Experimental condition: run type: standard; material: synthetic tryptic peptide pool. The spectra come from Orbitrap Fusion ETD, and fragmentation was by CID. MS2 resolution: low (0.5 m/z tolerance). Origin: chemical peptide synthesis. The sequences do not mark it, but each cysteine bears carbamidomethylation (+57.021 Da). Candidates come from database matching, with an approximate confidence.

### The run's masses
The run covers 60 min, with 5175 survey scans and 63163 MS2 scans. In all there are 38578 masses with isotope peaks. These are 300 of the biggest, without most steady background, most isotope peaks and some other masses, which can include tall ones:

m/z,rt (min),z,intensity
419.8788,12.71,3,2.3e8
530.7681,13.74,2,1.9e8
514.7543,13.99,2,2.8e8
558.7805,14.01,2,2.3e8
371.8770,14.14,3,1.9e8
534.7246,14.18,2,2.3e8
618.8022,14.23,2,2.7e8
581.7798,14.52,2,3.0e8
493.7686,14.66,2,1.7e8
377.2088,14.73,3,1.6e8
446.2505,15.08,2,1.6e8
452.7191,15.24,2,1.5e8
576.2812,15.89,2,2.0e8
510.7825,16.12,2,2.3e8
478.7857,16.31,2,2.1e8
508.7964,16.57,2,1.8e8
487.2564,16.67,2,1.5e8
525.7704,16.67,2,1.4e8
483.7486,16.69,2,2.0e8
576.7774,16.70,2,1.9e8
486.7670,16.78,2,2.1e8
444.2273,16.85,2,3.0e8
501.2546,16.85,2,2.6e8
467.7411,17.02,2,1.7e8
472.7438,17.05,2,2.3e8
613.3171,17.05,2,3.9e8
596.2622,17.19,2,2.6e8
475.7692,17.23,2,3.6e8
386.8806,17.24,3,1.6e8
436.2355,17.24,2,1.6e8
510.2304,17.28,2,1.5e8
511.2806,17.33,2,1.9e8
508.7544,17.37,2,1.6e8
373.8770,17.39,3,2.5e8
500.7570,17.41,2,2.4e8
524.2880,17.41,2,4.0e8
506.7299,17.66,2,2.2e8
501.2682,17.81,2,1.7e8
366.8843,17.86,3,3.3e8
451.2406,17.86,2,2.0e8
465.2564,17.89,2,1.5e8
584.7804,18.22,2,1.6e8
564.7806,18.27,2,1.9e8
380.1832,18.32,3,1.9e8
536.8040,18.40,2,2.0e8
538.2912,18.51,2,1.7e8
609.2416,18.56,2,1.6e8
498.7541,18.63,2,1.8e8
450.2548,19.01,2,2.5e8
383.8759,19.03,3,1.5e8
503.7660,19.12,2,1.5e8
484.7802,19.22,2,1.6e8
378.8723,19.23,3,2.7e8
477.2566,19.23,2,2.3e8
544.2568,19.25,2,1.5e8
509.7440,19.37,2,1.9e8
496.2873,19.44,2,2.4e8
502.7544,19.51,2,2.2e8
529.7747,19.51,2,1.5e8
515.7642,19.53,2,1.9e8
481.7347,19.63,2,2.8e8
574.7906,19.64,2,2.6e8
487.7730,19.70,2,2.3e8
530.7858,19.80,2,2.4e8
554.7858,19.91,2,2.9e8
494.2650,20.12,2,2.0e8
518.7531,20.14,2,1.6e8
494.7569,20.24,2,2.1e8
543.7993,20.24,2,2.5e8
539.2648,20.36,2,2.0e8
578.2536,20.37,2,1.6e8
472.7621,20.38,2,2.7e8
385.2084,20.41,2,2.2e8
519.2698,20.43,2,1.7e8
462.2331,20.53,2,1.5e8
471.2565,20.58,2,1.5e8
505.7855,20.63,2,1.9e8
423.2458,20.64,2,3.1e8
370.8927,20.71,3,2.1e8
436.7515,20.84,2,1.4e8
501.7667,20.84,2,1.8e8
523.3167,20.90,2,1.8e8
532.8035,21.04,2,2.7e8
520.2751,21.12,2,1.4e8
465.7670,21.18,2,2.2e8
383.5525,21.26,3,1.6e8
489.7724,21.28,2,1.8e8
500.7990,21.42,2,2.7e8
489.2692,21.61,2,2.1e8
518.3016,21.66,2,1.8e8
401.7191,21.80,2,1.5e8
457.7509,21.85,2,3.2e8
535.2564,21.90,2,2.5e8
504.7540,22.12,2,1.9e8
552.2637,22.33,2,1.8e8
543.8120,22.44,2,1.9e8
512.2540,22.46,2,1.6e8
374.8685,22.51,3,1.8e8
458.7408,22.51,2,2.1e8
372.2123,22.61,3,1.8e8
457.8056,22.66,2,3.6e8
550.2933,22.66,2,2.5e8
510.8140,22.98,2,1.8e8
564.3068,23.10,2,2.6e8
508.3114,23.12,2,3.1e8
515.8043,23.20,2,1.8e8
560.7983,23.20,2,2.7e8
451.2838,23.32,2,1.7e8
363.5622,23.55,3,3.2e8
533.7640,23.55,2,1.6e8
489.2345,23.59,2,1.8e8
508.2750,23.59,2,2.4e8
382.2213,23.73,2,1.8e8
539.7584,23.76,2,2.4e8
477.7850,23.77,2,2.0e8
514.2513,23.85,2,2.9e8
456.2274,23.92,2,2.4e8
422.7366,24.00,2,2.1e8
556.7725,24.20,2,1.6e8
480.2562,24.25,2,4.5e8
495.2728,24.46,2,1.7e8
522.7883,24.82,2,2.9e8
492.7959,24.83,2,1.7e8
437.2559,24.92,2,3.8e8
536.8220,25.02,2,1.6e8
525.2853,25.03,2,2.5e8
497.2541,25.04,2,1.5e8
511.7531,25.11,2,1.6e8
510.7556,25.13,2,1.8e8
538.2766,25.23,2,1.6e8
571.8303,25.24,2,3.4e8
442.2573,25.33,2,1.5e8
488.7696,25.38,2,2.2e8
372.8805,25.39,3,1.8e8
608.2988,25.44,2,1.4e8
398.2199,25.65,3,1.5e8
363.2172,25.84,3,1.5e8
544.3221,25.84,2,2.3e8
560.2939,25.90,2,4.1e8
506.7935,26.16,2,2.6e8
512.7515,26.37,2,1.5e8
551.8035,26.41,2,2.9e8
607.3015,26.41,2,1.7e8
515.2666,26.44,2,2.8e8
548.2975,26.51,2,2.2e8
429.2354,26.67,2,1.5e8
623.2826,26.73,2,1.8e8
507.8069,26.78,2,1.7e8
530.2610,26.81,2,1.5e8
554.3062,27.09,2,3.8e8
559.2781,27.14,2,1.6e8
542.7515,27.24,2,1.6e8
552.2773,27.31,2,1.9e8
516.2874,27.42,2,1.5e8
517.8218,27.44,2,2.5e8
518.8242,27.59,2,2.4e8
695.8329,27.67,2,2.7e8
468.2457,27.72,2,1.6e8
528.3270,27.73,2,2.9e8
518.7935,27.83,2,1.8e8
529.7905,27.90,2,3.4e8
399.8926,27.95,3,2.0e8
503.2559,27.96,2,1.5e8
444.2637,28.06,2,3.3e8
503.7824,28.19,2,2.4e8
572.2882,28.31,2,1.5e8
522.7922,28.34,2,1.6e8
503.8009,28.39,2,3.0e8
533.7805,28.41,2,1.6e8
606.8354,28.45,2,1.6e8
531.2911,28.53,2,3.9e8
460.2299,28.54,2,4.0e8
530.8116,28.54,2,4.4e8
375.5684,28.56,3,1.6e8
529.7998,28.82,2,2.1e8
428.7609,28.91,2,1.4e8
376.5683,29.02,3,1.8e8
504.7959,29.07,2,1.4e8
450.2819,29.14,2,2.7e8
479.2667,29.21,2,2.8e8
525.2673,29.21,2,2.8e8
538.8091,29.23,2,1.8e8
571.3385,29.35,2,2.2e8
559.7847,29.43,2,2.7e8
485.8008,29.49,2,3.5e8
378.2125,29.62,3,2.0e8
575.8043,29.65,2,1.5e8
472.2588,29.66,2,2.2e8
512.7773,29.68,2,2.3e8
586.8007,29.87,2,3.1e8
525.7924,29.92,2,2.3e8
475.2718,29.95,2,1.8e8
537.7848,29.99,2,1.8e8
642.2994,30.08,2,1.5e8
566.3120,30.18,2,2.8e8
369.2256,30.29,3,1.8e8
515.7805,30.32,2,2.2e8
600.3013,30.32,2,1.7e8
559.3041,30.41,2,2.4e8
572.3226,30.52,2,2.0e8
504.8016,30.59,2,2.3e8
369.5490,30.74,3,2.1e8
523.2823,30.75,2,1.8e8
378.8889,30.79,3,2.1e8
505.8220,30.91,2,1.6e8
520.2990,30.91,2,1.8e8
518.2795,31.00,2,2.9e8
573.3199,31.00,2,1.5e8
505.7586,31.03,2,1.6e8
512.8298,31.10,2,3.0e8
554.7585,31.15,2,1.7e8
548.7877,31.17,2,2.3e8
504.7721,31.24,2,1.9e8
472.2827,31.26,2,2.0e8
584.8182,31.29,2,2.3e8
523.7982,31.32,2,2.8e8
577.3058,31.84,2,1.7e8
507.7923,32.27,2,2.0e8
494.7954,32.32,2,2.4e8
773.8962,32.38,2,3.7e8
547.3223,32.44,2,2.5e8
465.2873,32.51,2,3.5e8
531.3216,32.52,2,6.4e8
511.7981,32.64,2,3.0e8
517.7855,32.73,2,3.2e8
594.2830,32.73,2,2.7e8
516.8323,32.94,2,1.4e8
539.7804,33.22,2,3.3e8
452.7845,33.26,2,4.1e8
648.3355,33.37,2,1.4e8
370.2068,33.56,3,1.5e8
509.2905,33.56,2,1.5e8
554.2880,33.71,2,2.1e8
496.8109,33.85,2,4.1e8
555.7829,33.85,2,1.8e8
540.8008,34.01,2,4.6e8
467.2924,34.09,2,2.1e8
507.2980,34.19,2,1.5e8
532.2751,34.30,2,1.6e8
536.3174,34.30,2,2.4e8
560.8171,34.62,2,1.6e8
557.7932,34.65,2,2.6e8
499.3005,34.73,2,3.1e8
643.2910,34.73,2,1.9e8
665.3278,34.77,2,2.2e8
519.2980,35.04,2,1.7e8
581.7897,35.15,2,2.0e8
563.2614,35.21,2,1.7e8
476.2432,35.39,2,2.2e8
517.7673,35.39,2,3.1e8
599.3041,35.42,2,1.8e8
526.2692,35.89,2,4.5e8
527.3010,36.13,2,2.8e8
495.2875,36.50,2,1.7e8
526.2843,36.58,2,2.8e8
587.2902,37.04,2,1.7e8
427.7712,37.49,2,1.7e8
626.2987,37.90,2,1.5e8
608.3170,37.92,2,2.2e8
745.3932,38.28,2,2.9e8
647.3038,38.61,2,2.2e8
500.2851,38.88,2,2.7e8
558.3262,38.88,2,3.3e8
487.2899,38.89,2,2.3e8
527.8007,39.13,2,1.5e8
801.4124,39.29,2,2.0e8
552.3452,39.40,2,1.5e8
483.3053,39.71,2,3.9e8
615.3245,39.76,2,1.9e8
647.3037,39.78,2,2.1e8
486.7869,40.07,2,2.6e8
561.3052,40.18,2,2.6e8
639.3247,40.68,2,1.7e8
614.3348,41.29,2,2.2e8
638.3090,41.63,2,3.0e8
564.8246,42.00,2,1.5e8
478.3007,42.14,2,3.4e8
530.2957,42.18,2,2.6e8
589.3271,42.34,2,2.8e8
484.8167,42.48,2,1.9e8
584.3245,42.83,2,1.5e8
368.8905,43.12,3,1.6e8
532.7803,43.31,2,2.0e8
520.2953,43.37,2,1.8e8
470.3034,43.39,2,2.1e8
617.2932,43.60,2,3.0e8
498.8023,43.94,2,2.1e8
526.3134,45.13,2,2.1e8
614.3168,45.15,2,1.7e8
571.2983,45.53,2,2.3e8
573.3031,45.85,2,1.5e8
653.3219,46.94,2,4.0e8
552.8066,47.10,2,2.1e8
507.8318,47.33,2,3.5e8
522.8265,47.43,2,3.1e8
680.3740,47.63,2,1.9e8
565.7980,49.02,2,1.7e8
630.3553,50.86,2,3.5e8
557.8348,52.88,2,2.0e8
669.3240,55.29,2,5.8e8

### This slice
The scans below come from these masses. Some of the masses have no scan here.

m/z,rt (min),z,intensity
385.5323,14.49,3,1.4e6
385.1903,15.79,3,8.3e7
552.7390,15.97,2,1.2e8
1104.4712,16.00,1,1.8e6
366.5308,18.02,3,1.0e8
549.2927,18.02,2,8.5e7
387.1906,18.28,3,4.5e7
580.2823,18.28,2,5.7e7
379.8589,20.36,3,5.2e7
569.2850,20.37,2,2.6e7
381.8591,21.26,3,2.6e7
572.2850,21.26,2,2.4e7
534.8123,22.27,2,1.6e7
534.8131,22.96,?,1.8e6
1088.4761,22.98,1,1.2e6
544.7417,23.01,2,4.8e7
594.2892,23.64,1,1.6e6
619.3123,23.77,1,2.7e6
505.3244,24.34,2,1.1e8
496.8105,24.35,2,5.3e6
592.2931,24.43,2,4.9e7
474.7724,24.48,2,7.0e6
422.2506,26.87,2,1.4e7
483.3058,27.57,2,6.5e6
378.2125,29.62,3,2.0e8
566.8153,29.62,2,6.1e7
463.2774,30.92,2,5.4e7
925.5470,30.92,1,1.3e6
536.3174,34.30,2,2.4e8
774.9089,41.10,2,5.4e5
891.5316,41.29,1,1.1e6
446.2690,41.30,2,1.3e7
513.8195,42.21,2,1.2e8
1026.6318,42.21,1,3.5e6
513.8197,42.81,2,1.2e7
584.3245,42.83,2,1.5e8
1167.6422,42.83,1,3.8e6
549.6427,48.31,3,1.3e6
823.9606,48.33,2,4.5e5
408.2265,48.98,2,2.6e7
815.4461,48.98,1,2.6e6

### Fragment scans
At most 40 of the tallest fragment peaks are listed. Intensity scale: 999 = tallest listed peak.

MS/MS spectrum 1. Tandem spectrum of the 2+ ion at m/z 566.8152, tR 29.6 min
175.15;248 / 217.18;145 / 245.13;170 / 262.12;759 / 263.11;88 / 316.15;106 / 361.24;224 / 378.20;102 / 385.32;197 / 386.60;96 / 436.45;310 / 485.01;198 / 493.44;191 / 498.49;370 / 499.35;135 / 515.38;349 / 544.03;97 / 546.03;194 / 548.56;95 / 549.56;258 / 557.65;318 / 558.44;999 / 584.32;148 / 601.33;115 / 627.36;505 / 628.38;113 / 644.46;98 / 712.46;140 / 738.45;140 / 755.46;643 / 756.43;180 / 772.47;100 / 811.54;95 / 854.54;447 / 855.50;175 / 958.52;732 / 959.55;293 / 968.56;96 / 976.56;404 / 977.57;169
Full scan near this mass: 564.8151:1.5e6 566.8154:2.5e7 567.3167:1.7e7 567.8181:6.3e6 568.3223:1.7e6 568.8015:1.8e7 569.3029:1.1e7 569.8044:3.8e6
Possible identities:
- FNVQELARR	99%
Annotation:
| m/z | ion |
|---|---|
| 262.12 | b2 |
| 958.52 | b8 |
| 755.46 | y6-17 |
| 627.36 | y5-17 |
| 854.54 | y7-17 |
| 515.38 | y4 |
| 557.65 | precursor-18^2 |
| 436.45 | y7^2 |
| 959.55 | b8 M+1 |
| 175.15 | y1 |
| 361.24 | b3 |
| 385.32 | y3-17 |
| 493.44 | y8^2 |
| 756.43 | y6-17 M+1 |
| 855.50 | y7-17 M+1 |
| 245.13 | b2-17 |
| 601.33 | b5-17 |
| 628.38 | y5-17 M+1 |
| 772.47 | y6 |
| 644.46 | y5 |
| 968.56 | y8-17 |

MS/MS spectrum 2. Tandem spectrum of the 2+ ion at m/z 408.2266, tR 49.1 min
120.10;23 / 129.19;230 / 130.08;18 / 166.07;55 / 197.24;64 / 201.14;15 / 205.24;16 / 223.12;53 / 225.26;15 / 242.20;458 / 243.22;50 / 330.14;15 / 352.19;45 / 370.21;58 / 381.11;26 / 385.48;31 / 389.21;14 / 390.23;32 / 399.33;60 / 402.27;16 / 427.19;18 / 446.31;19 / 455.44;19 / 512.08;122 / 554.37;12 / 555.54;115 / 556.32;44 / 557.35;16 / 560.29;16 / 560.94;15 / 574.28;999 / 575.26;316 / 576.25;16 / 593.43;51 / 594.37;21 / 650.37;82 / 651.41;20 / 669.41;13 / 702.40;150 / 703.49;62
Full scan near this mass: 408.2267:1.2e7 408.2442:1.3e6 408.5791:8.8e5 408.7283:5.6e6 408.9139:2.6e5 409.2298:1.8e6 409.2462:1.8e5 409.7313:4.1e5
Possible identities:
- LKFGFGF	99%
Annotation:
| m/z | ion |
|---|---|
| 574.28 | y5 |
| 242.20 | b2 |
| 575.26 | y5 M+1 |
| 702.40 | y6 |
| 650.37 | b6 |
| 703.49 | y6 M+1 |
| 399.33 | precursor-18^2 |
| 370.21 | y3 |
| 166.07 | y1 |
| 223.12 | y2 |
| 593.43 | b5 |
| 352.19 | y3-18 |
| 120.10 | imm(F) |
| 594.37 | b5 M+1 |
| 651.41 | b6 M+1 |
| 446.31 | b4 |

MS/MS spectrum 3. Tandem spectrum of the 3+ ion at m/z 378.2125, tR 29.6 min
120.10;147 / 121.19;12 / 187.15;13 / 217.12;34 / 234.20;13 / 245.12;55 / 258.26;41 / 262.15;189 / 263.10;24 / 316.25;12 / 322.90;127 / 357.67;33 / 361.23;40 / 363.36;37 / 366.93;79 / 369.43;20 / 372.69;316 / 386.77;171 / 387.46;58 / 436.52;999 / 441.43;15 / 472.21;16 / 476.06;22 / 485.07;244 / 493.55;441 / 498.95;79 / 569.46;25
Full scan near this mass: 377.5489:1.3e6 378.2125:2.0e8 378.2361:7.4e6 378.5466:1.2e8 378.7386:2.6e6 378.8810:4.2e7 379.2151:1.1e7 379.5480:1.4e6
Same neutral mass as scan 1, in a different charge state and at about the same time. Recurring here: that scan's b2, b3, y7^2 and y8^2.
Possible identities:
- FNVQELARR	99%
Annotation:
| m/z | ion |
|---|---|
| 436.52 | y7^2 |
| 493.55 | y8^2 |
| 262.15 | b2 |
| 386.77 | y6^2 |
| 120.10 | imm(F) |
| 322.90 | y5^2 |
| 361.23 | b3 |

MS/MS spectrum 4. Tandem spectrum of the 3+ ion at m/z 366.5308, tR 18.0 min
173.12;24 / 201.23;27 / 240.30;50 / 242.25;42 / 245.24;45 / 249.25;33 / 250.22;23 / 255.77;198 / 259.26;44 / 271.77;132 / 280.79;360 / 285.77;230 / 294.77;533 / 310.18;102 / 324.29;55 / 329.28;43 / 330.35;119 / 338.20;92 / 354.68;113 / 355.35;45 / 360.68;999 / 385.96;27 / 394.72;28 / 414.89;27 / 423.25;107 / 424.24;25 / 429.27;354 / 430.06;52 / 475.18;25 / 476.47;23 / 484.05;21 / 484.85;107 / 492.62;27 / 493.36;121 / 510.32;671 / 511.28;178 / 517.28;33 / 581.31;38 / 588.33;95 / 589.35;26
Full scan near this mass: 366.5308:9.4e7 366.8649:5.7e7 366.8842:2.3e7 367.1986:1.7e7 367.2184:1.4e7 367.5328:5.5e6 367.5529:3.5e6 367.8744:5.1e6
Possible identities:
- LRCSASLYK	99%
Annotation:
| m/z | ion |
|---|---|
| 360.68 | precursor-18^3 |
| 510.32 | y4 |
| 294.77 | b5^2 |
| 285.77 | b5-18^2 |
| 255.77 | y4^2 |
| 511.28 | y4 M+1 |
| 423.25 | y3 |
| 310.18 | y2 |
| 588.33 | b5 |
| 338.20 | b6^2 |
| 259.26 | b4^2 |
| 242.25 | a2 |
| 581.31 | y5 |
| 517.28 | b4 |
| 394.72 | b7^2 |
| 414.89 | y7^2 |
| 589.35 | b5 M+1 |
| 424.24 | y3 M+1 |

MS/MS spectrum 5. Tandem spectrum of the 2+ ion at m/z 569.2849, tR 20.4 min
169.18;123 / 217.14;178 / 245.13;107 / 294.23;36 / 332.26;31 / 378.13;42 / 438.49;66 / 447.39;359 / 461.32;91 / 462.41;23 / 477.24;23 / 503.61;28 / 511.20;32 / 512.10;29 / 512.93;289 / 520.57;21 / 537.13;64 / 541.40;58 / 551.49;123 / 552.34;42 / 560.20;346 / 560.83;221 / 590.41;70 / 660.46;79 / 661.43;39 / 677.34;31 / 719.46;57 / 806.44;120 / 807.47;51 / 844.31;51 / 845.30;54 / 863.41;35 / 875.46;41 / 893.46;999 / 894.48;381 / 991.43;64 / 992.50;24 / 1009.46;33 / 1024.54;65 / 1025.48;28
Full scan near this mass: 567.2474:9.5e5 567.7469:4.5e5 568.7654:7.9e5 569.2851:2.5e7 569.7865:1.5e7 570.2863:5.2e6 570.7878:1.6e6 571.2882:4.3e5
Possible identities:
- LMSSEEWKK	99%
Annotation:
| m/z | ion |
|---|---|
| 893.46 | y7 |
| 894.48 | y7 M+1 |
| 447.39 | y7^2 |
| 560.20 | precursor-18^2 |
| 512.93 | y8^2 |
| 217.14 | a2 |
| 806.44 | y6 |
| 245.13 | b2 |
| 461.32 | y3 |
| 590.41 | y4 |
| 1024.54 | y8 |
| 991.43 | b8 |
| 719.46 | y5 |
| 845.30 | b7-18 |
| 807.47 | y6 M+1 |
| 875.46 | y7-18 |
| 863.41 | b7 |
| 677.34 | b6 |
| 332.26 | b3 |
| 1025.48 | y8 M+1 |
| 992.50 | b8 M+1 |
| 462.41 | y3 M+1 |

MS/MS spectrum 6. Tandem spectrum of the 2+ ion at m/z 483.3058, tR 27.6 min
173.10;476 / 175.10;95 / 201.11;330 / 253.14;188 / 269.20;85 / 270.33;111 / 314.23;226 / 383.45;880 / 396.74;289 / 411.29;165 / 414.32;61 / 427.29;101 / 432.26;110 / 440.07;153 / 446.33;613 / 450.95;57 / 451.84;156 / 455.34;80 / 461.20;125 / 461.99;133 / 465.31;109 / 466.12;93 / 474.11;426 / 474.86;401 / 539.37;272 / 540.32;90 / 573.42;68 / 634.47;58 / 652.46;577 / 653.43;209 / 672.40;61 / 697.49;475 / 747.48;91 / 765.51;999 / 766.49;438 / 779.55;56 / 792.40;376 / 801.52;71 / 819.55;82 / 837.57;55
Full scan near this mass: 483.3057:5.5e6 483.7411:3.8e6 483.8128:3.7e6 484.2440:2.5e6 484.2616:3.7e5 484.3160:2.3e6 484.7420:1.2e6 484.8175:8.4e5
Possible identities:
- SLLLKTYK	99%
Annotation:
| m/z | ion |
|---|---|
| 765.51 | y6 |
| 383.45 | y6^2 |
| 652.46 | y5 |
| 173.10 | a2 |
| 766.49 | y6 M+1 |
| 474.11 | precursor-18^2 |
| 201.11 | b2 |
| 539.37 | y4 |
| 314.23 | b3 |
| 653.43 | y5 M+1 |
| 411.29 | y3 |
| 440.07 | y7^2 |
| 270.33 | y4^2 |
| 427.29 | b4 |
| 747.48 | y6-18 |
| 540.32 | y4 M+1 |
| 819.55 | b7 |
| 801.52 | b7-18 |
| 634.47 | y5-18 |

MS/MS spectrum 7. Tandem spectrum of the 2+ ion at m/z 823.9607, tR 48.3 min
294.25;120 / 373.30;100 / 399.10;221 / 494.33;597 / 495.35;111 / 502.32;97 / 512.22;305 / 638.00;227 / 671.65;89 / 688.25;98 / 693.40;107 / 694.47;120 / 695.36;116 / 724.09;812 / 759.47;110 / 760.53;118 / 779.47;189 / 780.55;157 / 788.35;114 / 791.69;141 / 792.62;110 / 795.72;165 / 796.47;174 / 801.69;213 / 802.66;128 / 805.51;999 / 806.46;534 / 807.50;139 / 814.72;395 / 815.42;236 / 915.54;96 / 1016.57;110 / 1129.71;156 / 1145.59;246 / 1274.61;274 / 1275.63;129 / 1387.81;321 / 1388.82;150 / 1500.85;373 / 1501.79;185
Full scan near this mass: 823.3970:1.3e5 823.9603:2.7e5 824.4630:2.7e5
Possible identities:
- AEFGLLQRTEELLK	99%
Annotation:
| m/z | ion |
|---|---|
| 724.09 | y12^2 |
| 814.72 | precursor-18^2 |
| 1500.85 | b13 |
| 1387.81 | b12 |
| 1274.61 | b11 |
| 1145.59 | b10 |
| 638.00 | b11^2 |
| 779.47 | y13-18^2 |
| 1501.79 | b13 M+1 |
| 1129.71 | y9 |
| 1388.82 | b12 M+1 |
| 1275.63 | b11 M+1 |
| 694.47 | b12^2 |
| 1016.57 | y8 or b9 |
| 759.47 | b7 |
| 373.30 | y3 |
| 502.32 | y4 |
| 915.54 | b8 |

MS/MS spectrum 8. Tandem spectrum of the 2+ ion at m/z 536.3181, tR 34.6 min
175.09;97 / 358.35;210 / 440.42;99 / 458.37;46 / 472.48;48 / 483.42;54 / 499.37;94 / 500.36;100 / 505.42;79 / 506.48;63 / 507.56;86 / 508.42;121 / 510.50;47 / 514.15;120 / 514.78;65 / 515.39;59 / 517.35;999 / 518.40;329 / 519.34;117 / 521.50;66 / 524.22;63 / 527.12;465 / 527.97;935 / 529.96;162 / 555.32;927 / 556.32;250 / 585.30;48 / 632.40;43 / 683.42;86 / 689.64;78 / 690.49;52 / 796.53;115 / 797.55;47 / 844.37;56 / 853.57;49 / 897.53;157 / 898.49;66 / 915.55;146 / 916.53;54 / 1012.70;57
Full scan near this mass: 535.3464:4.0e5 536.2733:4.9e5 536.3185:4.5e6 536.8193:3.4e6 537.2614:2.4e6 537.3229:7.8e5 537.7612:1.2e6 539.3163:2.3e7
Possible identities:
- RGLLDQLTR	99%
Annotation:
| m/z | ion |
|---|---|
| 517.35 | y4 |
| 555.32 | b5 |
| 527.12 | precursor-18^2 |
| 518.40 | y4 M+1 |
| 556.32 | b5 M+1 |
| 897.53 | b8 |
| 915.55 | y8 |
| 796.53 | b7 |
| 500.36 | y4-17 |
| 440.42 | b4 |
| 175.09 | y1 |
| 499.37 | y4-18 |
| 683.42 | b6 |
| 916.53 | y8 M+1 |
| 797.55 | b7 M+1 |
| 458.37 | y8^2 |
| 632.40 | y5 |

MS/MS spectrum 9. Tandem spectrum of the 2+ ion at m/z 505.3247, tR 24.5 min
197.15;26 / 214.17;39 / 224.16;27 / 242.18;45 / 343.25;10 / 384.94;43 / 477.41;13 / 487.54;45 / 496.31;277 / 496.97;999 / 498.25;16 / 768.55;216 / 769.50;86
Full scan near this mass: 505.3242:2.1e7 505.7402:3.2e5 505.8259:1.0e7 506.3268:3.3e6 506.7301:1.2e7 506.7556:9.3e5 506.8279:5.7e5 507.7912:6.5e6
Possible identities:
- QLPSKLPVK	90%
Annotation:
| m/z | ion |
|---|---|
| 496.31 | precursor-18^2 |
| 768.55 | y7 |
| 769.50 | y7 M+1 |
| 242.18 | b2 |
| 384.94 | y7^2 |
| 214.17 | a2 |
| 224.16 | b2-18 |
| 343.25 | y3 |

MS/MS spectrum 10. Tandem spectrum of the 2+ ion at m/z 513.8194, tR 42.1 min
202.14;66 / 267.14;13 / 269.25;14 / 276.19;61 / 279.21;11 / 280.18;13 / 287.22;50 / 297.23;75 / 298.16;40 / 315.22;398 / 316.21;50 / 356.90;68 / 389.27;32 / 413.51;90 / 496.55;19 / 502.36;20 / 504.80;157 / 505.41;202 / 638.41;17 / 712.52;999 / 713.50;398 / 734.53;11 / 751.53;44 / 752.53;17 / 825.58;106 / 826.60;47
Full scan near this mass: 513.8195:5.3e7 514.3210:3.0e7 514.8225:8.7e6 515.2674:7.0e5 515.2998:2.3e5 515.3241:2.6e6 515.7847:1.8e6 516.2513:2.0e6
Possible identities:
- NSLPILLTR	99%
Annotation:
| m/z | ion |
|---|---|
| 712.52 | y6 |
| 713.50 | y6 M+1 |
| 315.22 | b3 |
| 504.80 | precursor-18^2 |
| 825.58 | y7 |
| 413.51 | y7^2 |
| 297.23 | b3-18 |
| 356.90 | y6^2 |
| 202.14 | b2 |
| 276.19 | y2 |
| 287.22 | a3 |
| 826.60 | y7 M+1 |
| 751.53 | b7 |
| 389.27 | y3 |
| 502.36 | y4 |
| 752.53 | b7 M+1 |
| 638.41 | b6 |

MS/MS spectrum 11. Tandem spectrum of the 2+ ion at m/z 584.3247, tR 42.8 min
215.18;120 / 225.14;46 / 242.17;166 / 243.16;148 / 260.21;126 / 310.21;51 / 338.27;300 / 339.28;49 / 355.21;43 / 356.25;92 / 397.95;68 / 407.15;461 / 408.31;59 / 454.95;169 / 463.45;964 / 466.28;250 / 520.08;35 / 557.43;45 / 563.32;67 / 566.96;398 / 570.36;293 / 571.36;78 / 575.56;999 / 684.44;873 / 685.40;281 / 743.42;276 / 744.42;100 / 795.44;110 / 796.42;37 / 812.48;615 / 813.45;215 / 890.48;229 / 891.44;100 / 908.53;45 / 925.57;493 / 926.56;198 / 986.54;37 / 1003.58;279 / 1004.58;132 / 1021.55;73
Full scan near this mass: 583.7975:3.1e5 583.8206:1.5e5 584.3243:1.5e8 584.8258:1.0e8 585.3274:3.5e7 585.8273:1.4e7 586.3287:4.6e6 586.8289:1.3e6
Possible identities:
- EILQNYFLK	99%
Annotation:
| m/z | ion |
|---|---|
| 575.56 | precursor-18^2 |
| 463.45 | y7^2 |
| 684.44 | y5 |
| 812.48 | y6 |
| 925.57 | y7 |
| 407.15 | y3 |
| 338.27 | b3-18 |
| 570.36 | y4 |
| 685.40 | y5 M+1 |
| 1003.58 | b8-18 |
| 743.42 | b6-18 |
| 466.28 | b4-18 |
| 890.48 | b7-18 |
| 813.45 | y6 M+1 |
| 926.56 | y7 M+1 |
| 242.17 | y2-18 |
| 260.21 | y2 |
| 215.18 | a2 |
| 795.44 | y6-17 |
| 356.25 | b3 |
| 571.36 | y4 M+1 |
| 1021.55 | b8 |
| 408.31 | y3 M+1 |
| 225.14 | b2-18 |
| 796.42 | y6-17 M+1 |
| 520.08 | y8^2 |

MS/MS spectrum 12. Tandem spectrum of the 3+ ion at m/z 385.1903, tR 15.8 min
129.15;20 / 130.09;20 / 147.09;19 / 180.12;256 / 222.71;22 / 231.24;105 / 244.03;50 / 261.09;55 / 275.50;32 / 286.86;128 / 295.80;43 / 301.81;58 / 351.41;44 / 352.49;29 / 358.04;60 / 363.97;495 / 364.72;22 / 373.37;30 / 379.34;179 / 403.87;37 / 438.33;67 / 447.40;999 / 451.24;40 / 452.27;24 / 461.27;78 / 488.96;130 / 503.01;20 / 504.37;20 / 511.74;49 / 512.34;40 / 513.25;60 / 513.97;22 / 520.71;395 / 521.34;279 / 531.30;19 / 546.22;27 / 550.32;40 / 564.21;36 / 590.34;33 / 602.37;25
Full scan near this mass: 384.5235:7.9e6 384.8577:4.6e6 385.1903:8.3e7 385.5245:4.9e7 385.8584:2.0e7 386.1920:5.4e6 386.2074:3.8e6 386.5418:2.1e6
Compared with scan 5, this peptide measures about 15.99 Da heavier. The peaks in common include scan 5's y3, y4 and y7^2. Shifted by that mass, divided by the ion's charge: that scan's b2 to 261.09, y8^2 to 520.71.
Possible identities:
- LM(ox)SSEEWKK	99%
Annotation:
| m/z | ion |
|---|---|
| 447.40 | y7^2 |
| 520.71 | y8^2 |
| 379.34 | precursor-18^3 |
| 286.86 | y4-18^2 |
| 231.24 | y3^2 |
| 461.27 | y3 |
| 261.09 | b2 |
| 295.80 | y4^2 |
| 403.87 | y6^2 |
| 564.21 | b5 |
| 590.34 | y4 |
| 504.37 | b8^2 |
| 147.09 | y1 |

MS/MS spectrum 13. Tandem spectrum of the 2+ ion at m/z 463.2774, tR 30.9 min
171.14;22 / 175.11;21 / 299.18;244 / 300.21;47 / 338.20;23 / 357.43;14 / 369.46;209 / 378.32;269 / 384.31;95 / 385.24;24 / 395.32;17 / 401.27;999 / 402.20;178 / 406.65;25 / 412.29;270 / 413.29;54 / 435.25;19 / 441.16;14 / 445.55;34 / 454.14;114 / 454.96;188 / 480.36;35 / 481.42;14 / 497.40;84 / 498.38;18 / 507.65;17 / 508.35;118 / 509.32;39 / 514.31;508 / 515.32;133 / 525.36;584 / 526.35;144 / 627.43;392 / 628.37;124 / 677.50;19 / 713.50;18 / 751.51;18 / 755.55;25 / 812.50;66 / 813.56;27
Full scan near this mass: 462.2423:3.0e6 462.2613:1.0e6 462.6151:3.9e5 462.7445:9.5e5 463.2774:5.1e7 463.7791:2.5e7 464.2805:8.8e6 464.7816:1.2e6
Possible identities:
- LGQLLPER	99%
Annotation:
| m/z | ion |
|---|---|
| 401.27 | y3 |
| 525.36 | b5 |
| 514.31 | y4 |
| 627.43 | y5 |
| 412.29 | b4 |
| 378.32 | y6^2 |
| 299.18 | b3 |
| 369.46 | y6-18^2 |
| 402.20 | y3 M+1 |
| 526.35 | b5 M+1 |
| 515.32 | y4 M+1 |
| 628.37 | y5 M+1 |
| 508.35 | b5-17 |
| 454.14 | precursor-18^2 |
| 384.31 | a4 or y3-17 |
| 497.40 | a5 or y4-17 |
| 812.50 | y7 |
| 413.29 | b4 M+1 |
| 509.32 | b5-17 M+1 |
| 813.56 | y7 M+1 |
| 755.55 | y6 |
| 171.14 | b2 |
| 175.11 | y1 |
| 751.51 | b7 |

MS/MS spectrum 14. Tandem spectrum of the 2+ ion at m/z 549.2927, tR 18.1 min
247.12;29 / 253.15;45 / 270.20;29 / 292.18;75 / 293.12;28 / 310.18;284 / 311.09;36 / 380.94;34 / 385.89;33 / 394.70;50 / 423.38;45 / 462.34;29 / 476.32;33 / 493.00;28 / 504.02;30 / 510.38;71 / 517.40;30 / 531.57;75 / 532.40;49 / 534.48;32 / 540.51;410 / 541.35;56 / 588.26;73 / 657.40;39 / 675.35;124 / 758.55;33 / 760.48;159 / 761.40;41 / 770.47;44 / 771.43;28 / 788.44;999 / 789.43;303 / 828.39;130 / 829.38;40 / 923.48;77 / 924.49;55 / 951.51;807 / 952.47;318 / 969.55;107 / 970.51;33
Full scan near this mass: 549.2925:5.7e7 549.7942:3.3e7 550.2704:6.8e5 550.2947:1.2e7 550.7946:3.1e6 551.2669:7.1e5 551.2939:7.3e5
The same neutral mass as scan 4, in a different charge state and at about the same time. Recurring here: scan 4's b4, b5, y2, y3 and y4.
Possible identities:
- LRCSASLYK	99%
Annotation:
| m/z | ion |
|---|---|
| 788.44 | b7 |
| 951.51 | b8 |
| 540.51 | precursor-18^2 |
| 952.47 | b8 M+1 |
| 789.43 | b7 M+1 |
| 310.18 | y2 |
| 760.48 | a7 |
| 828.39 | y7 |
| 675.35 | b6 |
| 923.48 | a8 |
| 292.18 | y2-18 |
| 588.26 | b5 |
| 510.38 | y4 |
| 423.38 | y3 |
| 253.15 | b2-17 |
| 770.47 | b7-18 |
| 829.38 | y7 M+1 |
| 657.40 | b6-18 |
| 517.40 | b4 |
| 270.20 | b2 |

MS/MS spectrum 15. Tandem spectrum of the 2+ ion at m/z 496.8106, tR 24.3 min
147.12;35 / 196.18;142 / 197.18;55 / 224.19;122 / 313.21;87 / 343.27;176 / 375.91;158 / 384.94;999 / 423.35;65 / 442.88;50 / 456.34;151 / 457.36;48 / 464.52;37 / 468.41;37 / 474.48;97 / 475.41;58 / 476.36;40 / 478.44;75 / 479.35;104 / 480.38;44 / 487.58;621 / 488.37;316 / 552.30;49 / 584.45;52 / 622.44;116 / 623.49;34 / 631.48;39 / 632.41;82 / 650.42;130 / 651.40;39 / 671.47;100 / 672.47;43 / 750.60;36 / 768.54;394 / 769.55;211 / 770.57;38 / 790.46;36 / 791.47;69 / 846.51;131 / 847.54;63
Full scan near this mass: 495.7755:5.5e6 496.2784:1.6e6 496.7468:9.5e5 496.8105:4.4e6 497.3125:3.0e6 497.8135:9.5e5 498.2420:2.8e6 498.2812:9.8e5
Relative to scan 9, this peptide measures about 17.03 Da lighter. Shared peaks include that scan's y3, y7 and y7^2.
Possible identities:
- (pyro)-QLPSKLPVK	99%
Annotation:
| m/z | ion |
|---|---|
| 384.94 | y7^2 |
| 487.58 | precursor-18^2 |
| 768.54 | y7 |
| 769.55 | y7 M+1 |
| 343.27 | y3 |
| 375.91 | y7-18^2 |
| 456.34 | y4 |
| 846.51 | b8 |
| 650.42 | b6 |
| 622.44 | a6 |
| 671.47 | y6 |
| 632.41 | b6-18 |
| 847.54 | b8 M+1 |
| 584.45 | y5 |
| 457.36 | y4 M+1 |
| 672.47 | y6 M+1 |
| 651.40 | b6 M+1 |
| 750.60 | y7-18 |
| 147.12 | y1 |

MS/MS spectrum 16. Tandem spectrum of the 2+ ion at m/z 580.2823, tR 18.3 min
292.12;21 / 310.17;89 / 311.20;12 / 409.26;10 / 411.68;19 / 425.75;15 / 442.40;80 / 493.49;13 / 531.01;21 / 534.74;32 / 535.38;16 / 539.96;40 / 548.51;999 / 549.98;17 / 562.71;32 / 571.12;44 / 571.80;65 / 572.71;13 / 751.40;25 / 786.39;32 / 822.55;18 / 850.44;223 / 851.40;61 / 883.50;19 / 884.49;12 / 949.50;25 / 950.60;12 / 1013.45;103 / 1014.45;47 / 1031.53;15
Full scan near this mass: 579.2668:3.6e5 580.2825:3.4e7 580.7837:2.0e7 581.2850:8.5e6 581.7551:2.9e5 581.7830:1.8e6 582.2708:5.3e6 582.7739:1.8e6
Possible identities:
- M(ox)EGRNFVYK	99%
Annotation:
| m/z | ion |
|---|---|
| 850.44 | b7 |
| 1013.45 | b8 |
| 310.17 | y2 |
| 442.40 | y7^2 |
| 851.40 | b7 M+1 |
| 1014.45 | b8 M+1 |
| 751.40 | b6 |
| 292.12 | y2-18 |
| 409.26 | y3 |

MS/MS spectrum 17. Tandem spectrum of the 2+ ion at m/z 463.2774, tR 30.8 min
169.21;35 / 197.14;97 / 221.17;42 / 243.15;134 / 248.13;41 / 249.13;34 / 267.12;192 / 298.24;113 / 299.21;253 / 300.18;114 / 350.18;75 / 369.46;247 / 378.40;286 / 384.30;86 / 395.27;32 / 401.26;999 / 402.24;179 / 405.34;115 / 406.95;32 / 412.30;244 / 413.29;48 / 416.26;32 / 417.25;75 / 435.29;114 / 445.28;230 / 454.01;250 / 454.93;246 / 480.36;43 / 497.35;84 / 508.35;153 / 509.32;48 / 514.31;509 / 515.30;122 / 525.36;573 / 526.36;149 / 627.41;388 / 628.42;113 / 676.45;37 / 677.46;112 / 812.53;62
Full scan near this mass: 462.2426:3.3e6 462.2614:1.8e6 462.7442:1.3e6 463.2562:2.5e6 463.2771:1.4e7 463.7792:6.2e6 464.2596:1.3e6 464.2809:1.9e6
The same precursor as scan 13 and at about the same time. The peaks in common include that scan's b3, b4, b5, y3, y4, y5, y6^2 and y7.
Possible identities:
- LGQLLPER	99%
Annotation:
| m/z | ion |
|---|---|
| 401.26 | y3 |
| 525.36 | b5 |
| 514.31 | y4 |
| 627.41 | y5 |
| 378.40 | y6^2 |
| 299.21 | b3 |
| 412.30 | b4 |
| 402.24 | y3 M+1 |
| 508.35 | b5-17 |
| 526.36 | b5 M+1 |
| 515.30 | y4 M+1 |
| 628.42 | y5 M+1 |
| 384.30 | a4 or y3-17 |
| 497.35 | y4-17 or a5 |
| 812.53 | y7 |
| 413.29 | b4 M+1 |
| 509.32 | b5-17 M+1 |
| 395.27 | b4-17 |
| 406.95 | y7^2 |

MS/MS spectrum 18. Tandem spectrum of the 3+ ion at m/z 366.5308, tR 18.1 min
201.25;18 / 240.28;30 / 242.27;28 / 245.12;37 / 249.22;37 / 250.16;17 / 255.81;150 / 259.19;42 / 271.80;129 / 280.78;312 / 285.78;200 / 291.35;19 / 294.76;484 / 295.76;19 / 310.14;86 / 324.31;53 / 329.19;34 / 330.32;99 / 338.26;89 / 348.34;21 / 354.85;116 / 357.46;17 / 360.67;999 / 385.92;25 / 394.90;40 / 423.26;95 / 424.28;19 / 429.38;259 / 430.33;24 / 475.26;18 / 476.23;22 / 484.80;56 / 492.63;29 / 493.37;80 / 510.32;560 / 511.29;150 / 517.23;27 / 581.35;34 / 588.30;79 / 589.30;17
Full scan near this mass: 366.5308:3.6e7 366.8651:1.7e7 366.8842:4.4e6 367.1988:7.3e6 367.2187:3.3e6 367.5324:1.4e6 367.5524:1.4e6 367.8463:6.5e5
Same precursor as scan 4 and at about the same time. The peaks in common include scan 4's b5^2, b6^2, b7^2, y2, y3, y4, y4^2 and y5.
Possible identities:
- LRCSASLYK	99%
Annotation:
| m/z | ion |
|---|---|
| 360.67 | precursor-18^3 |
| 510.32 | y4 |
| 294.76 | b5^2 |
| 285.78 | b5-18^2 |
| 511.29 | y4 M+1 |
| 255.81 | y4^2 |
| 423.26 | y3 |
| 338.26 | b6^2 |
| 310.14 | y2 |
| 588.30 | b5 |
| 259.19 | b4^2 |
| 394.90 | b7^2 |
| 581.35 | y5 |
| 242.27 | a2 |
| 517.23 | b4 |
| 476.23 | b8^2 |
| 424.28 | y3 M+1 |
| 589.30 | b5 M+1 |

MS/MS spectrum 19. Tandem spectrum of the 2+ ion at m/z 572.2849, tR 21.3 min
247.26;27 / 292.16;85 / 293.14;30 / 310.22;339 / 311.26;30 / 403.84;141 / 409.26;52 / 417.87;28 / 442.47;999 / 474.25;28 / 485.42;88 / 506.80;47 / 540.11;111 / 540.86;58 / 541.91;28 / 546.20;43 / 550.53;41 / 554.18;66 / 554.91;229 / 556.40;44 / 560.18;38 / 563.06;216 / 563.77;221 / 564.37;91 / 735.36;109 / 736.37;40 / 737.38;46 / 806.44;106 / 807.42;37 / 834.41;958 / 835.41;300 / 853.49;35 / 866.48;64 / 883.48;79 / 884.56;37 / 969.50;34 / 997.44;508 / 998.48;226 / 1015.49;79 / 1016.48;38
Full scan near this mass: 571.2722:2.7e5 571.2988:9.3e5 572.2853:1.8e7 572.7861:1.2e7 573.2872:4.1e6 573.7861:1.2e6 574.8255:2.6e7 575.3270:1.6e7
Compared with scan 16, the neutral mass is about 15.99 Da lighter. Recurring here: scan 16's y2, y3 and y7^2. Shifted by that mass: scan 16's b6 to 735.36, b7 to 834.41, b8 to 997.44.
Possible identities:
- MEGRNFVYK	99%
Annotation:
| m/z | ion |
|---|---|
| 442.47 | y7^2 |
| 834.41 | b7 |
| 997.44 | b8 |
| 310.22 | y2 |
| 835.41 | b7 M+1 |
| 998.48 | b8 M+1 |
| 563.06 | precursor-18^2 |
| 735.36 | b6 |
| 806.44 | a7 |
| 292.16 | y2-18 |
| 883.48 | y7 |
| 866.48 | y7-17 |
| 409.26 | y3 |
| 506.80 | y8^2 |
| 556.40 | y4 |
| 736.37 | b6 M+1 |
| 560.18 | a5 |
| 884.56 | y7 M+1 |
| 969.50 | a8 |
| 474.25 | b4 |

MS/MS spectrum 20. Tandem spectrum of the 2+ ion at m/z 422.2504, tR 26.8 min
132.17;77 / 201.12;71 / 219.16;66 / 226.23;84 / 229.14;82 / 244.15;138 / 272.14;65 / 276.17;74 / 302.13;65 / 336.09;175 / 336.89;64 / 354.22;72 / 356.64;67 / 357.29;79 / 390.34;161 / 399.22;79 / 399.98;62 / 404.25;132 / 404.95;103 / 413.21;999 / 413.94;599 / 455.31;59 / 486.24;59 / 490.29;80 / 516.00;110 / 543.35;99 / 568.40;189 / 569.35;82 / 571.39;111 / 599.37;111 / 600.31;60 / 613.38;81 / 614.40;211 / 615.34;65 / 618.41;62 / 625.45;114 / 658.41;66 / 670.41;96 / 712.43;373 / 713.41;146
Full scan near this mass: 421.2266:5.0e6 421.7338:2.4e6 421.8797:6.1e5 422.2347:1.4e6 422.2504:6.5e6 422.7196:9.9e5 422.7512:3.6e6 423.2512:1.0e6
Possible identities:
- KPQTLGSL	98%
Annotation:
| m/z | ion |
|---|---|
| 413.21 | precursor-18^2 |
| 712.43 | b7 |
| 568.40 | b5 |
| 713.41 | b7 M+1 |
| 625.45 | b6 |
| 226.23 | b2 |
| 569.35 | b5 M+1 |
| 490.29 | y5 |
| 132.17 | y1 |
| 276.17 | y3 |
| 354.22 | b3 |
| 201.12 | y2-18 |
| 219.16 | y2 |
| 618.41 | y6 |
| 455.31 | b4 |

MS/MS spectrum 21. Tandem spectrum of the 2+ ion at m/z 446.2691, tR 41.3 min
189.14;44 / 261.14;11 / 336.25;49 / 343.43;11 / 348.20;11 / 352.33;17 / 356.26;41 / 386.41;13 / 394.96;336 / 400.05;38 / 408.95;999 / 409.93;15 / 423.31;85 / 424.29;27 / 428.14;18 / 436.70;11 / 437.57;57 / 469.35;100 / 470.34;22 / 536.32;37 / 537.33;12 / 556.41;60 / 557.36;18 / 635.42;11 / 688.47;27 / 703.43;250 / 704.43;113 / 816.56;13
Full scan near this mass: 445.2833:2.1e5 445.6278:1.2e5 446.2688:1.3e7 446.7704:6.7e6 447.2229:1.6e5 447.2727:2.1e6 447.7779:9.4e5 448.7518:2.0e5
Possible identities:
- KQVLSFLG	99%
Annotation:
| m/z | ion |
|---|---|
| 408.95 | b7^2 |
| 703.43 | b6 |
| 704.43 | b6 M+1 |
| 469.35 | b4 |
| 423.31 | y4 |
| 556.41 | b5 |
| 336.25 | y3 |
| 189.14 | y2 |
| 356.26 | b3 |
| 536.32 | y5 |
| 424.29 | y4 M+1 |
| 470.34 | b4 M+1 |
| 557.36 | b5 M+1 |
| 816.56 | b7 |
| 537.33 | y5 M+1 |

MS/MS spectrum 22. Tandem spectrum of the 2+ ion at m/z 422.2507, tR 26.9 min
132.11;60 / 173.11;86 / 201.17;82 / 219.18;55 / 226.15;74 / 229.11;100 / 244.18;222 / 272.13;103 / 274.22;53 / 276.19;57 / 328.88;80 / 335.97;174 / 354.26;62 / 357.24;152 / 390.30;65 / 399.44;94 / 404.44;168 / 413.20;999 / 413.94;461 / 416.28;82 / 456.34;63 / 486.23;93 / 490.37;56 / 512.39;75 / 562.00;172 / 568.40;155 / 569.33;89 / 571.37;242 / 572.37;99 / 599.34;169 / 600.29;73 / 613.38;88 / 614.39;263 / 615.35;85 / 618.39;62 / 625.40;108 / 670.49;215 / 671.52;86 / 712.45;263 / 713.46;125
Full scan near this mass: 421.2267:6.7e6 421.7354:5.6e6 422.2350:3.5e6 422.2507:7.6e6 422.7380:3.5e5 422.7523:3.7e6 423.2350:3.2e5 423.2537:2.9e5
The same precursor as scan 20 and at about the same time. Recurring here: that scan's b5, b6, b7, y1, y2, y3, y5 and y6.
Possible identities:
- KPQTLGSL	95%
Annotation:
| m/z | ion |
|---|---|
| 413.20 | precursor-18^2 |
| 712.45 | b7 |
| 568.40 | b5 |
| 713.46 | b7 M+1 |
| 625.40 | b6 |
| 201.17 | y2-18 |
| 226.15 | b2 |
| 618.39 | y6 |
| 354.26 | b3 |
| 132.11 | y1 |
| 276.19 | y3 |
| 490.37 | y5 |
| 219.18 | y2 |

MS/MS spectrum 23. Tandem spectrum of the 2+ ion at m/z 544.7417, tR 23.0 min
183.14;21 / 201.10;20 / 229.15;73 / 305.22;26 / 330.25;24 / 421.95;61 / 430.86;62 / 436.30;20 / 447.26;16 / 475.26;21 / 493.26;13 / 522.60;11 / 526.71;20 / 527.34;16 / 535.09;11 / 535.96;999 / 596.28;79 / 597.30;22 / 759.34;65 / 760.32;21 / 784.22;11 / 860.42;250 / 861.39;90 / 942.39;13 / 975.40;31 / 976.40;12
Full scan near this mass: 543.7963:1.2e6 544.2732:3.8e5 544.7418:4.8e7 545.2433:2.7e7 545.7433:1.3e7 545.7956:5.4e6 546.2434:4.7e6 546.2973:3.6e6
Possible identities:
- LDTYCMSAK	99%
Annotation:
| m/z | ion |
|---|---|
| 535.96 | precursor-18^2 |
| 860.42 | y7 |
| 861.39 | y7 M+1 |
| 596.28 | y5 |
| 229.15 | b2 |
| 759.34 | y6 |
| 430.86 | y7^2 |
| 421.95 | y7-18^2 |
| 975.40 | y8 |
| 305.22 | y3 |
| 330.25 | b3 |
| 597.30 | y5 M+1 |
| 760.32 | y6 M+1 |
| 475.26 | b4-18 |
| 493.26 | b4 |
| 942.39 | b8 |
| 976.40 | y8 M+1 |

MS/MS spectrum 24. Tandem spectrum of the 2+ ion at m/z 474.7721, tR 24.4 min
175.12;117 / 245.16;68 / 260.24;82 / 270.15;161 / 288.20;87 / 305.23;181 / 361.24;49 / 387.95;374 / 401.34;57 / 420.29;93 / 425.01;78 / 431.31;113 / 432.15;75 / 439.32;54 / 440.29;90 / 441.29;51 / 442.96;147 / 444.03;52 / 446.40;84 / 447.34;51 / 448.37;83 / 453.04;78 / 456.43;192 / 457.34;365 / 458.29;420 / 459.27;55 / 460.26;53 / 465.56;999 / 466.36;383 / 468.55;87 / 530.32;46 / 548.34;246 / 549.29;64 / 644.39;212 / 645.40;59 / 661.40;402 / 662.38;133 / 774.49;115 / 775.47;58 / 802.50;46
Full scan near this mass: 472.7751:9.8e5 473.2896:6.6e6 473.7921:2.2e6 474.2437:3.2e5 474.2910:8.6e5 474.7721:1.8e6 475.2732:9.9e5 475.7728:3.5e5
Possible identities:
- SSIIKDGTK	99%
Annotation:
| m/z | ion |
|---|---|
| 465.56 | precursor-18^2 |
| 661.40 | y6 |
| 387.95 | y7^2 |
| 548.34 | y5 |
| 644.39 | b6 |
| 305.23 | y3 |
| 270.15 | b3-18 |
| 662.38 | y6 M+1 |
| 175.12 | b2 |
| 774.49 | y7 |
| 431.31 | y8^2 |
| 420.29 | y4 |
| 288.20 | b3 |
| 260.24 | a3 |
| 549.29 | y5 M+1 |
| 645.40 | b6 M+1 |
| 775.47 | y7 M+1 |
| 401.34 | b4 |
| 802.50 | b8 |
| 530.32 | y5-18 |

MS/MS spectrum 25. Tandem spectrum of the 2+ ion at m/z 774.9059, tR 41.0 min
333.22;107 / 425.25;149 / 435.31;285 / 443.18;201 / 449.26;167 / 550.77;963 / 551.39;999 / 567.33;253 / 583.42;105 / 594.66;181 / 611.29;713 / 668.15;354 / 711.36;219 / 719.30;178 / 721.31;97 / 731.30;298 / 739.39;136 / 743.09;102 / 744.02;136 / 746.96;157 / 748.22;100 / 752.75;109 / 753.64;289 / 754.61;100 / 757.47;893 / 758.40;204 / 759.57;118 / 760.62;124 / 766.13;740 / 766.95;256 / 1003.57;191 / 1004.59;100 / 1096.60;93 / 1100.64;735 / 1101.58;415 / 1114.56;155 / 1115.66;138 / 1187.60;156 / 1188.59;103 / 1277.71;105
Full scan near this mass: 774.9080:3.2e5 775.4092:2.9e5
Possible identities:
- LTFSPPGTEAIYPR	99%
Annotation:
| m/z | ion |
|---|---|
| 550.77 | y10^2 |
| 766.13 | precursor-18^2 |
| 1100.64 | y10 |
| 1101.58 | y10 M+1 |
| 668.15 | y12^2 |
| 731.30 | y6-17 |
| 435.31 | y3 |
| 1003.57 | y9 |
| 449.26 | b4 |
| 1187.60 | y11 |
| 1114.56 | b11 |
| 425.25 | y7^2 |
| 1115.66 | b11 M+1 |
| 1277.71 | b12 |
| 1188.59 | y11 M+1 |
| 1004.59 | y9 M+1 |
| 1096.60 | b11-18 |

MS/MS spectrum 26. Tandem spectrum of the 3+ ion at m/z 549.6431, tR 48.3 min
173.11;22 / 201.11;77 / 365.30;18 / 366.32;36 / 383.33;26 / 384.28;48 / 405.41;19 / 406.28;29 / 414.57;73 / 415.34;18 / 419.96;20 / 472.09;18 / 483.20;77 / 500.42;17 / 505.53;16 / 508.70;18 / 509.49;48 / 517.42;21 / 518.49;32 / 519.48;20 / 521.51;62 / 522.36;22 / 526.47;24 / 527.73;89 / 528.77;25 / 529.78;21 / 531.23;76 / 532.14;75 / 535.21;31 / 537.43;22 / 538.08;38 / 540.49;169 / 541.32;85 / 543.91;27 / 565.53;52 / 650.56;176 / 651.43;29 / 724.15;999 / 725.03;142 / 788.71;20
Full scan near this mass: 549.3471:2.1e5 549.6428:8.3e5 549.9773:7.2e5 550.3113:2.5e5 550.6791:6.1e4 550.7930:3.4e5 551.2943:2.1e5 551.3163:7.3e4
Possible identities:
- AEFGLLQRTEELLK	99%
Annotation:
| m/z | ion |
|---|---|
| 724.15 | y12^2 |
| 650.56 | y11^2 |
| 201.11 | b2 |
| 565.53 | y9^2 |
| 173.11 | a2 |
| 788.71 | y13^2 |

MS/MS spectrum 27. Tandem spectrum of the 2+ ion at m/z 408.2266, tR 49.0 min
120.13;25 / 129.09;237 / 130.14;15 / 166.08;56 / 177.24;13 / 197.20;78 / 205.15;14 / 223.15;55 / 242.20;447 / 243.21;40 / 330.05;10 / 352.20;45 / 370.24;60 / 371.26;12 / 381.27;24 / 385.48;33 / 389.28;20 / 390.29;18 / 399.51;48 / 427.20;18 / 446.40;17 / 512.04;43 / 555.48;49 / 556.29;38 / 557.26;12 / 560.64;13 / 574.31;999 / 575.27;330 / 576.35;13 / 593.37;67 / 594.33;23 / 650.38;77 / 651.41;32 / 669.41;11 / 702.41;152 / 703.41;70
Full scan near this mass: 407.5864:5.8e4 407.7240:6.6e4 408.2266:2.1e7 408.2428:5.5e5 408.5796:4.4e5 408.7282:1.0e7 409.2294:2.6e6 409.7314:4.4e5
Same precursor as scan 2 and at about the same time. Shared peaks include scan 2's b2, b5, b6, y1, y2, y3, y5 and y6.
Possible identities:
- LKFGFGF	99%
Annotation:
| m/z | ion |
|---|---|
| 574.31 | y5 |
| 242.20 | b2 |
| 575.27 | y5 M+1 |
| 702.41 | y6 |
| 650.38 | b6 |
| 703.41 | y6 M+1 |
| 593.37 | b5 |
| 370.24 | y3 |
| 166.08 | y1 |
| 223.15 | y2 |
| 352.20 | y3-18 |
| 651.41 | b6 M+1 |
| 120.13 | imm(F) |
| 594.33 | b5 M+1 |
| 389.28 | b3 |

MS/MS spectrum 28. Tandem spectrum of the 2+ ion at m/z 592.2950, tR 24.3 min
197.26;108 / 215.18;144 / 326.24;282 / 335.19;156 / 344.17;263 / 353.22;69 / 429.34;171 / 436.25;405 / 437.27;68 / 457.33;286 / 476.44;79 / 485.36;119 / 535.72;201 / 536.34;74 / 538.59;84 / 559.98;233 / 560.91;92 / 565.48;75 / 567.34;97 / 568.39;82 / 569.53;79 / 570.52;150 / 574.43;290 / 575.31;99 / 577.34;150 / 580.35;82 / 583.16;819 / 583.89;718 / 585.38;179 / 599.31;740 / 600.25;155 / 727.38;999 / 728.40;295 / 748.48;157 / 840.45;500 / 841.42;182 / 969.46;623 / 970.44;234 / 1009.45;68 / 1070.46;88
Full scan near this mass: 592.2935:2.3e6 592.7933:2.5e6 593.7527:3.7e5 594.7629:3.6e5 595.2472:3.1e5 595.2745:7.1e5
Possible identities:
- ITEIQYTCR	99%
Annotation:
| m/z | ion |
|---|---|
| 727.38 | y5 |
| 583.16 | precursor-18^2 |
| 599.31 | y4 |
| 969.46 | y7 |
| 840.45 | y6 |
| 436.25 | y3 |
| 728.40 | y5 M+1 |
| 457.33 | b4 |
| 326.24 | b3-18 |
| 344.17 | b3 |
| 970.44 | y7 M+1 |
| 535.72 | y8^2 |
| 841.42 | y6 M+1 |
| 585.38 | b5 |
| 429.34 | a4 |
| 748.48 | b6 |
| 335.19 | y2 |
| 600.25 | y4 M+1 |
| 215.18 | b2 |
| 485.36 | y7^2 |
| 197.26 | b2-18 |
| 567.34 | b5-18 |
| 1070.46 | y8 |
| 476.44 | y7-18^2 |
| 437.27 | y3 M+1 |
| 1009.45 | b8 |

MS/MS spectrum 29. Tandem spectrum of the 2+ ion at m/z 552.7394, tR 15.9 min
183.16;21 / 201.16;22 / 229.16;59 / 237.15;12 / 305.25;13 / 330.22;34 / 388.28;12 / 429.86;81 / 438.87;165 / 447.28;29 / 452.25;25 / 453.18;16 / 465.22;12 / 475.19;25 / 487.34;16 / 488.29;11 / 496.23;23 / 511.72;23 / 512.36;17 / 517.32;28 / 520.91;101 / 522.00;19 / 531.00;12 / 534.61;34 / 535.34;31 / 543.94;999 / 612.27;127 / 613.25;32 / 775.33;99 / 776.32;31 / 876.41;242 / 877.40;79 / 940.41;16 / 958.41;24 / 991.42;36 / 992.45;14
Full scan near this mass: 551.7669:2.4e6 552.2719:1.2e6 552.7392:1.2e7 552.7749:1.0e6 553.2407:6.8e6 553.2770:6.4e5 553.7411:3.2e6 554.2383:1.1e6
Relative to scan 23, the neutral mass is about 16.00 Da heavier. Recurring here: scan 23's b2, b3 and y3. Shifted by that mass, divided by the ion's charge: that scan's b8 to 958.41, y5 to 612.27, y6 to 775.33, y7 to 876.41, y7^2 to 438.87.
Possible identities:
- LDTYCM(ox)SAK	99%
Annotation:
| m/z | ion |
|---|---|
| 543.94 | precursor-18^2 |
| 876.41 | y7 |
| 438.87 | y7^2 |
| 612.27 | y5 |
| 775.33 | y6 |
| 429.86 | y7-18^2 |
| 877.40 | y7 M+1 |
| 229.16 | b2 |
| 991.42 | y8 |
| 330.22 | b3 |
| 613.25 | y5 M+1 |
| 776.32 | y6 M+1 |
| 452.25 | y4 |
| 475.19 | b4-18 |
| 958.41 | b8 |
| 496.23 | y8^2 |
| 940.41 | b8-18 |
| 992.45 | y8 M+1 |
| 305.25 | y3 |

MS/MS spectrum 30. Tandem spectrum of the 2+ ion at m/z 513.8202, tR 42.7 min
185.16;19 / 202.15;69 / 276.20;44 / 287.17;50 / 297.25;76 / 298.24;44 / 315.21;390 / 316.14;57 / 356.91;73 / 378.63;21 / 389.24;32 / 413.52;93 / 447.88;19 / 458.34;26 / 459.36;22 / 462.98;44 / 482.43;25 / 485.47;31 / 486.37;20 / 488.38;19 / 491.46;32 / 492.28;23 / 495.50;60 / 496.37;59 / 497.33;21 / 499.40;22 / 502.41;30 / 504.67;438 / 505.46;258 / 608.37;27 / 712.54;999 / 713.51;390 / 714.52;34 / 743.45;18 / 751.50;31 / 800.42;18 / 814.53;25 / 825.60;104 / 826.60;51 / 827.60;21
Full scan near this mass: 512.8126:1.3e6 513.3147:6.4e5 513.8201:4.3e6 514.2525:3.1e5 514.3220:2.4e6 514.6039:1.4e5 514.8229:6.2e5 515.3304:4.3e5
Same precursor as scan 10. Shared peaks include scan 10's b7, y2, y3, y4, y6, y6^2, y7 and y7^2.
Possible identities:
- NSLPILLTR	99%
Annotation:
| m/z | ion |
|---|---|
| 712.54 | y6 |
| 504.67 | precursor-18^2 |
| 315.21 | b3 |
| 713.51 | y6 M+1 |
| 825.60 | y7 |
| 413.52 | y7^2 |
| 297.25 | b3-18 |
| 356.91 | y6^2 |
| 202.15 | b2 |
| 826.60 | y7 M+1 |
| 287.17 | a3 |
| 276.20 | y2 |
| 389.24 | y3 |
| 751.50 | b7 |
| 502.41 | y4 |
| 185.16 | b2-17 |

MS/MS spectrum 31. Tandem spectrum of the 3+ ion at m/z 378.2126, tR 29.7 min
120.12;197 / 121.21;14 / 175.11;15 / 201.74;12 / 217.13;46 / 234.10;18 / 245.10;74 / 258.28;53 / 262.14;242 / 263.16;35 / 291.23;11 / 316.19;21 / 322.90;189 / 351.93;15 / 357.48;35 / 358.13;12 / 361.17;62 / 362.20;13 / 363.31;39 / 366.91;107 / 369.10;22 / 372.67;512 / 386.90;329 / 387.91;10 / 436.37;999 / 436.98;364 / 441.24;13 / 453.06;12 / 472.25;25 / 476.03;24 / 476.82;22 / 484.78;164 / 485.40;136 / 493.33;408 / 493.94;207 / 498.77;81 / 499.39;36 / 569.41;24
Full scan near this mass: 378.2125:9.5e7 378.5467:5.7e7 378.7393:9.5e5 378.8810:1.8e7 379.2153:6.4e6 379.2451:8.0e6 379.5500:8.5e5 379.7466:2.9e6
Same neutral mass as scan 1, in a different charge state and at about the same time. Recurring here: that scan's b2, b3, y7^2 and y8^2.
Possible identities:
- FNVQELARR	99%
Annotation:
| m/z | ion |
|---|---|
| 436.37 | y7^2 |
| 493.33 | y8^2 |
| 386.90 | y6^2 |
| 262.14 | b2 |
| 120.12 | imm(F) |
| 322.90 | y5^2 |
| 361.17 | b3 |
| 472.25 | b4-17 |
| 362.20 | b3 M+1 |

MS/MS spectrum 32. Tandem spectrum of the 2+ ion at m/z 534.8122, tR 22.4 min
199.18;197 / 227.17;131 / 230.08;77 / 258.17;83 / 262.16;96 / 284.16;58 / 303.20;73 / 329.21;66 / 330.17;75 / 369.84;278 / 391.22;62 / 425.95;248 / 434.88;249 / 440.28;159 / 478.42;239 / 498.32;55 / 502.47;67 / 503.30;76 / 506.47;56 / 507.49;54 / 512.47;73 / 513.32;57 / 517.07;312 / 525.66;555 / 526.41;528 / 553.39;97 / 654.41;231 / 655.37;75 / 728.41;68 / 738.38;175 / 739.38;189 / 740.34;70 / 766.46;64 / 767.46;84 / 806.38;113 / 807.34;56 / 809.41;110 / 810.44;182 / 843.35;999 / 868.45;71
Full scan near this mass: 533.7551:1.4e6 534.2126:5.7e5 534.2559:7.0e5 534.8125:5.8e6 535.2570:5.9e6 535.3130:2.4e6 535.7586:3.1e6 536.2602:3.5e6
Possible identities:
- ISTLTLHQR	99%
Annotation:
| m/z | ion |
|---|---|
| 525.66 | precursor-18^2 |
| 434.88 | y7^2 |
| 425.95 | y7-18^2 |
| 478.42 | y8^2 |
| 654.41 | y5 |
| 440.28 | y3 |
| 553.39 | y4 |
| 767.46 | y6 |
| 655.37 | y5 M+1 |
| 303.20 | y2 |
| 868.45 | y7 |
| 766.46 | b7 |
| 284.16 | b3-18 |
| 498.32 | b5-18 |

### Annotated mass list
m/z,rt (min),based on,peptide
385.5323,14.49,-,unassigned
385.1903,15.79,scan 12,LM(ox)SSEEWKK
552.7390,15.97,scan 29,LDTYCM(ox)SAK
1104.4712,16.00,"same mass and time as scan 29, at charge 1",LDTYCM(ox)SAK
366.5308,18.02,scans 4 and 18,LRCSASLYK
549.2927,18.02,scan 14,LRCSASLYK
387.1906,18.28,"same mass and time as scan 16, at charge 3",M(ox)EGRNFVYK
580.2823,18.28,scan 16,M(ox)EGRNFVYK
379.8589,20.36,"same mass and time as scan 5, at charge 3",LMSSEEWKK
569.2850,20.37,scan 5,LMSSEEWKK
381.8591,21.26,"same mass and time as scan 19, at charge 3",MEGRNFVYK
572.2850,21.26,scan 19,MEGRNFVYK
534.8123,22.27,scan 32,ISTLTLHQR
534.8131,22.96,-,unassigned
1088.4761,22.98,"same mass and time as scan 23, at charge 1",LDTYCMSAK
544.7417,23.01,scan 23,LDTYCMSAK
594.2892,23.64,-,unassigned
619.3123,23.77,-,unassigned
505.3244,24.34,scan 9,QLPSKLPVK
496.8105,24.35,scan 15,(pyro)-QLPSKLPVK
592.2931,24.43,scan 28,ITEIQYTCR
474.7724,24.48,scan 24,SSIIKDGTK
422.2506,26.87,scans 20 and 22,KPQTLGSL
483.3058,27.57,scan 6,SLLLKTYK
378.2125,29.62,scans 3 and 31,FNVQELARR
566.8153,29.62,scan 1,FNVQELARR
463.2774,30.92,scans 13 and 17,LGQLLPER
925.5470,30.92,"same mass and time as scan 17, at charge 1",LGQLLPER
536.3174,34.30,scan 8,RGLLDQLTR
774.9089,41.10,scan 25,LTFSPPGTEAIYPR
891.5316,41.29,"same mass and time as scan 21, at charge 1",KQVLSFLG
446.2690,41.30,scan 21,KQVLSFLG
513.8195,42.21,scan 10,NSLPILLTR
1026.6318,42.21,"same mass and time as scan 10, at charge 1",NSLPILLTR
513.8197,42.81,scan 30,NSLPILLTR
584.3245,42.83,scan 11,EILQNYFLK
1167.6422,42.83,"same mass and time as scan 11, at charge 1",EILQNYFLK
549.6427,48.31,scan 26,AEFGLLQRTEELLK
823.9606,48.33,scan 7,AEFGLLQRTEELLK
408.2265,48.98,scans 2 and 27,LKFGFGF
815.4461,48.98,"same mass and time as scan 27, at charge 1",LKFGFGF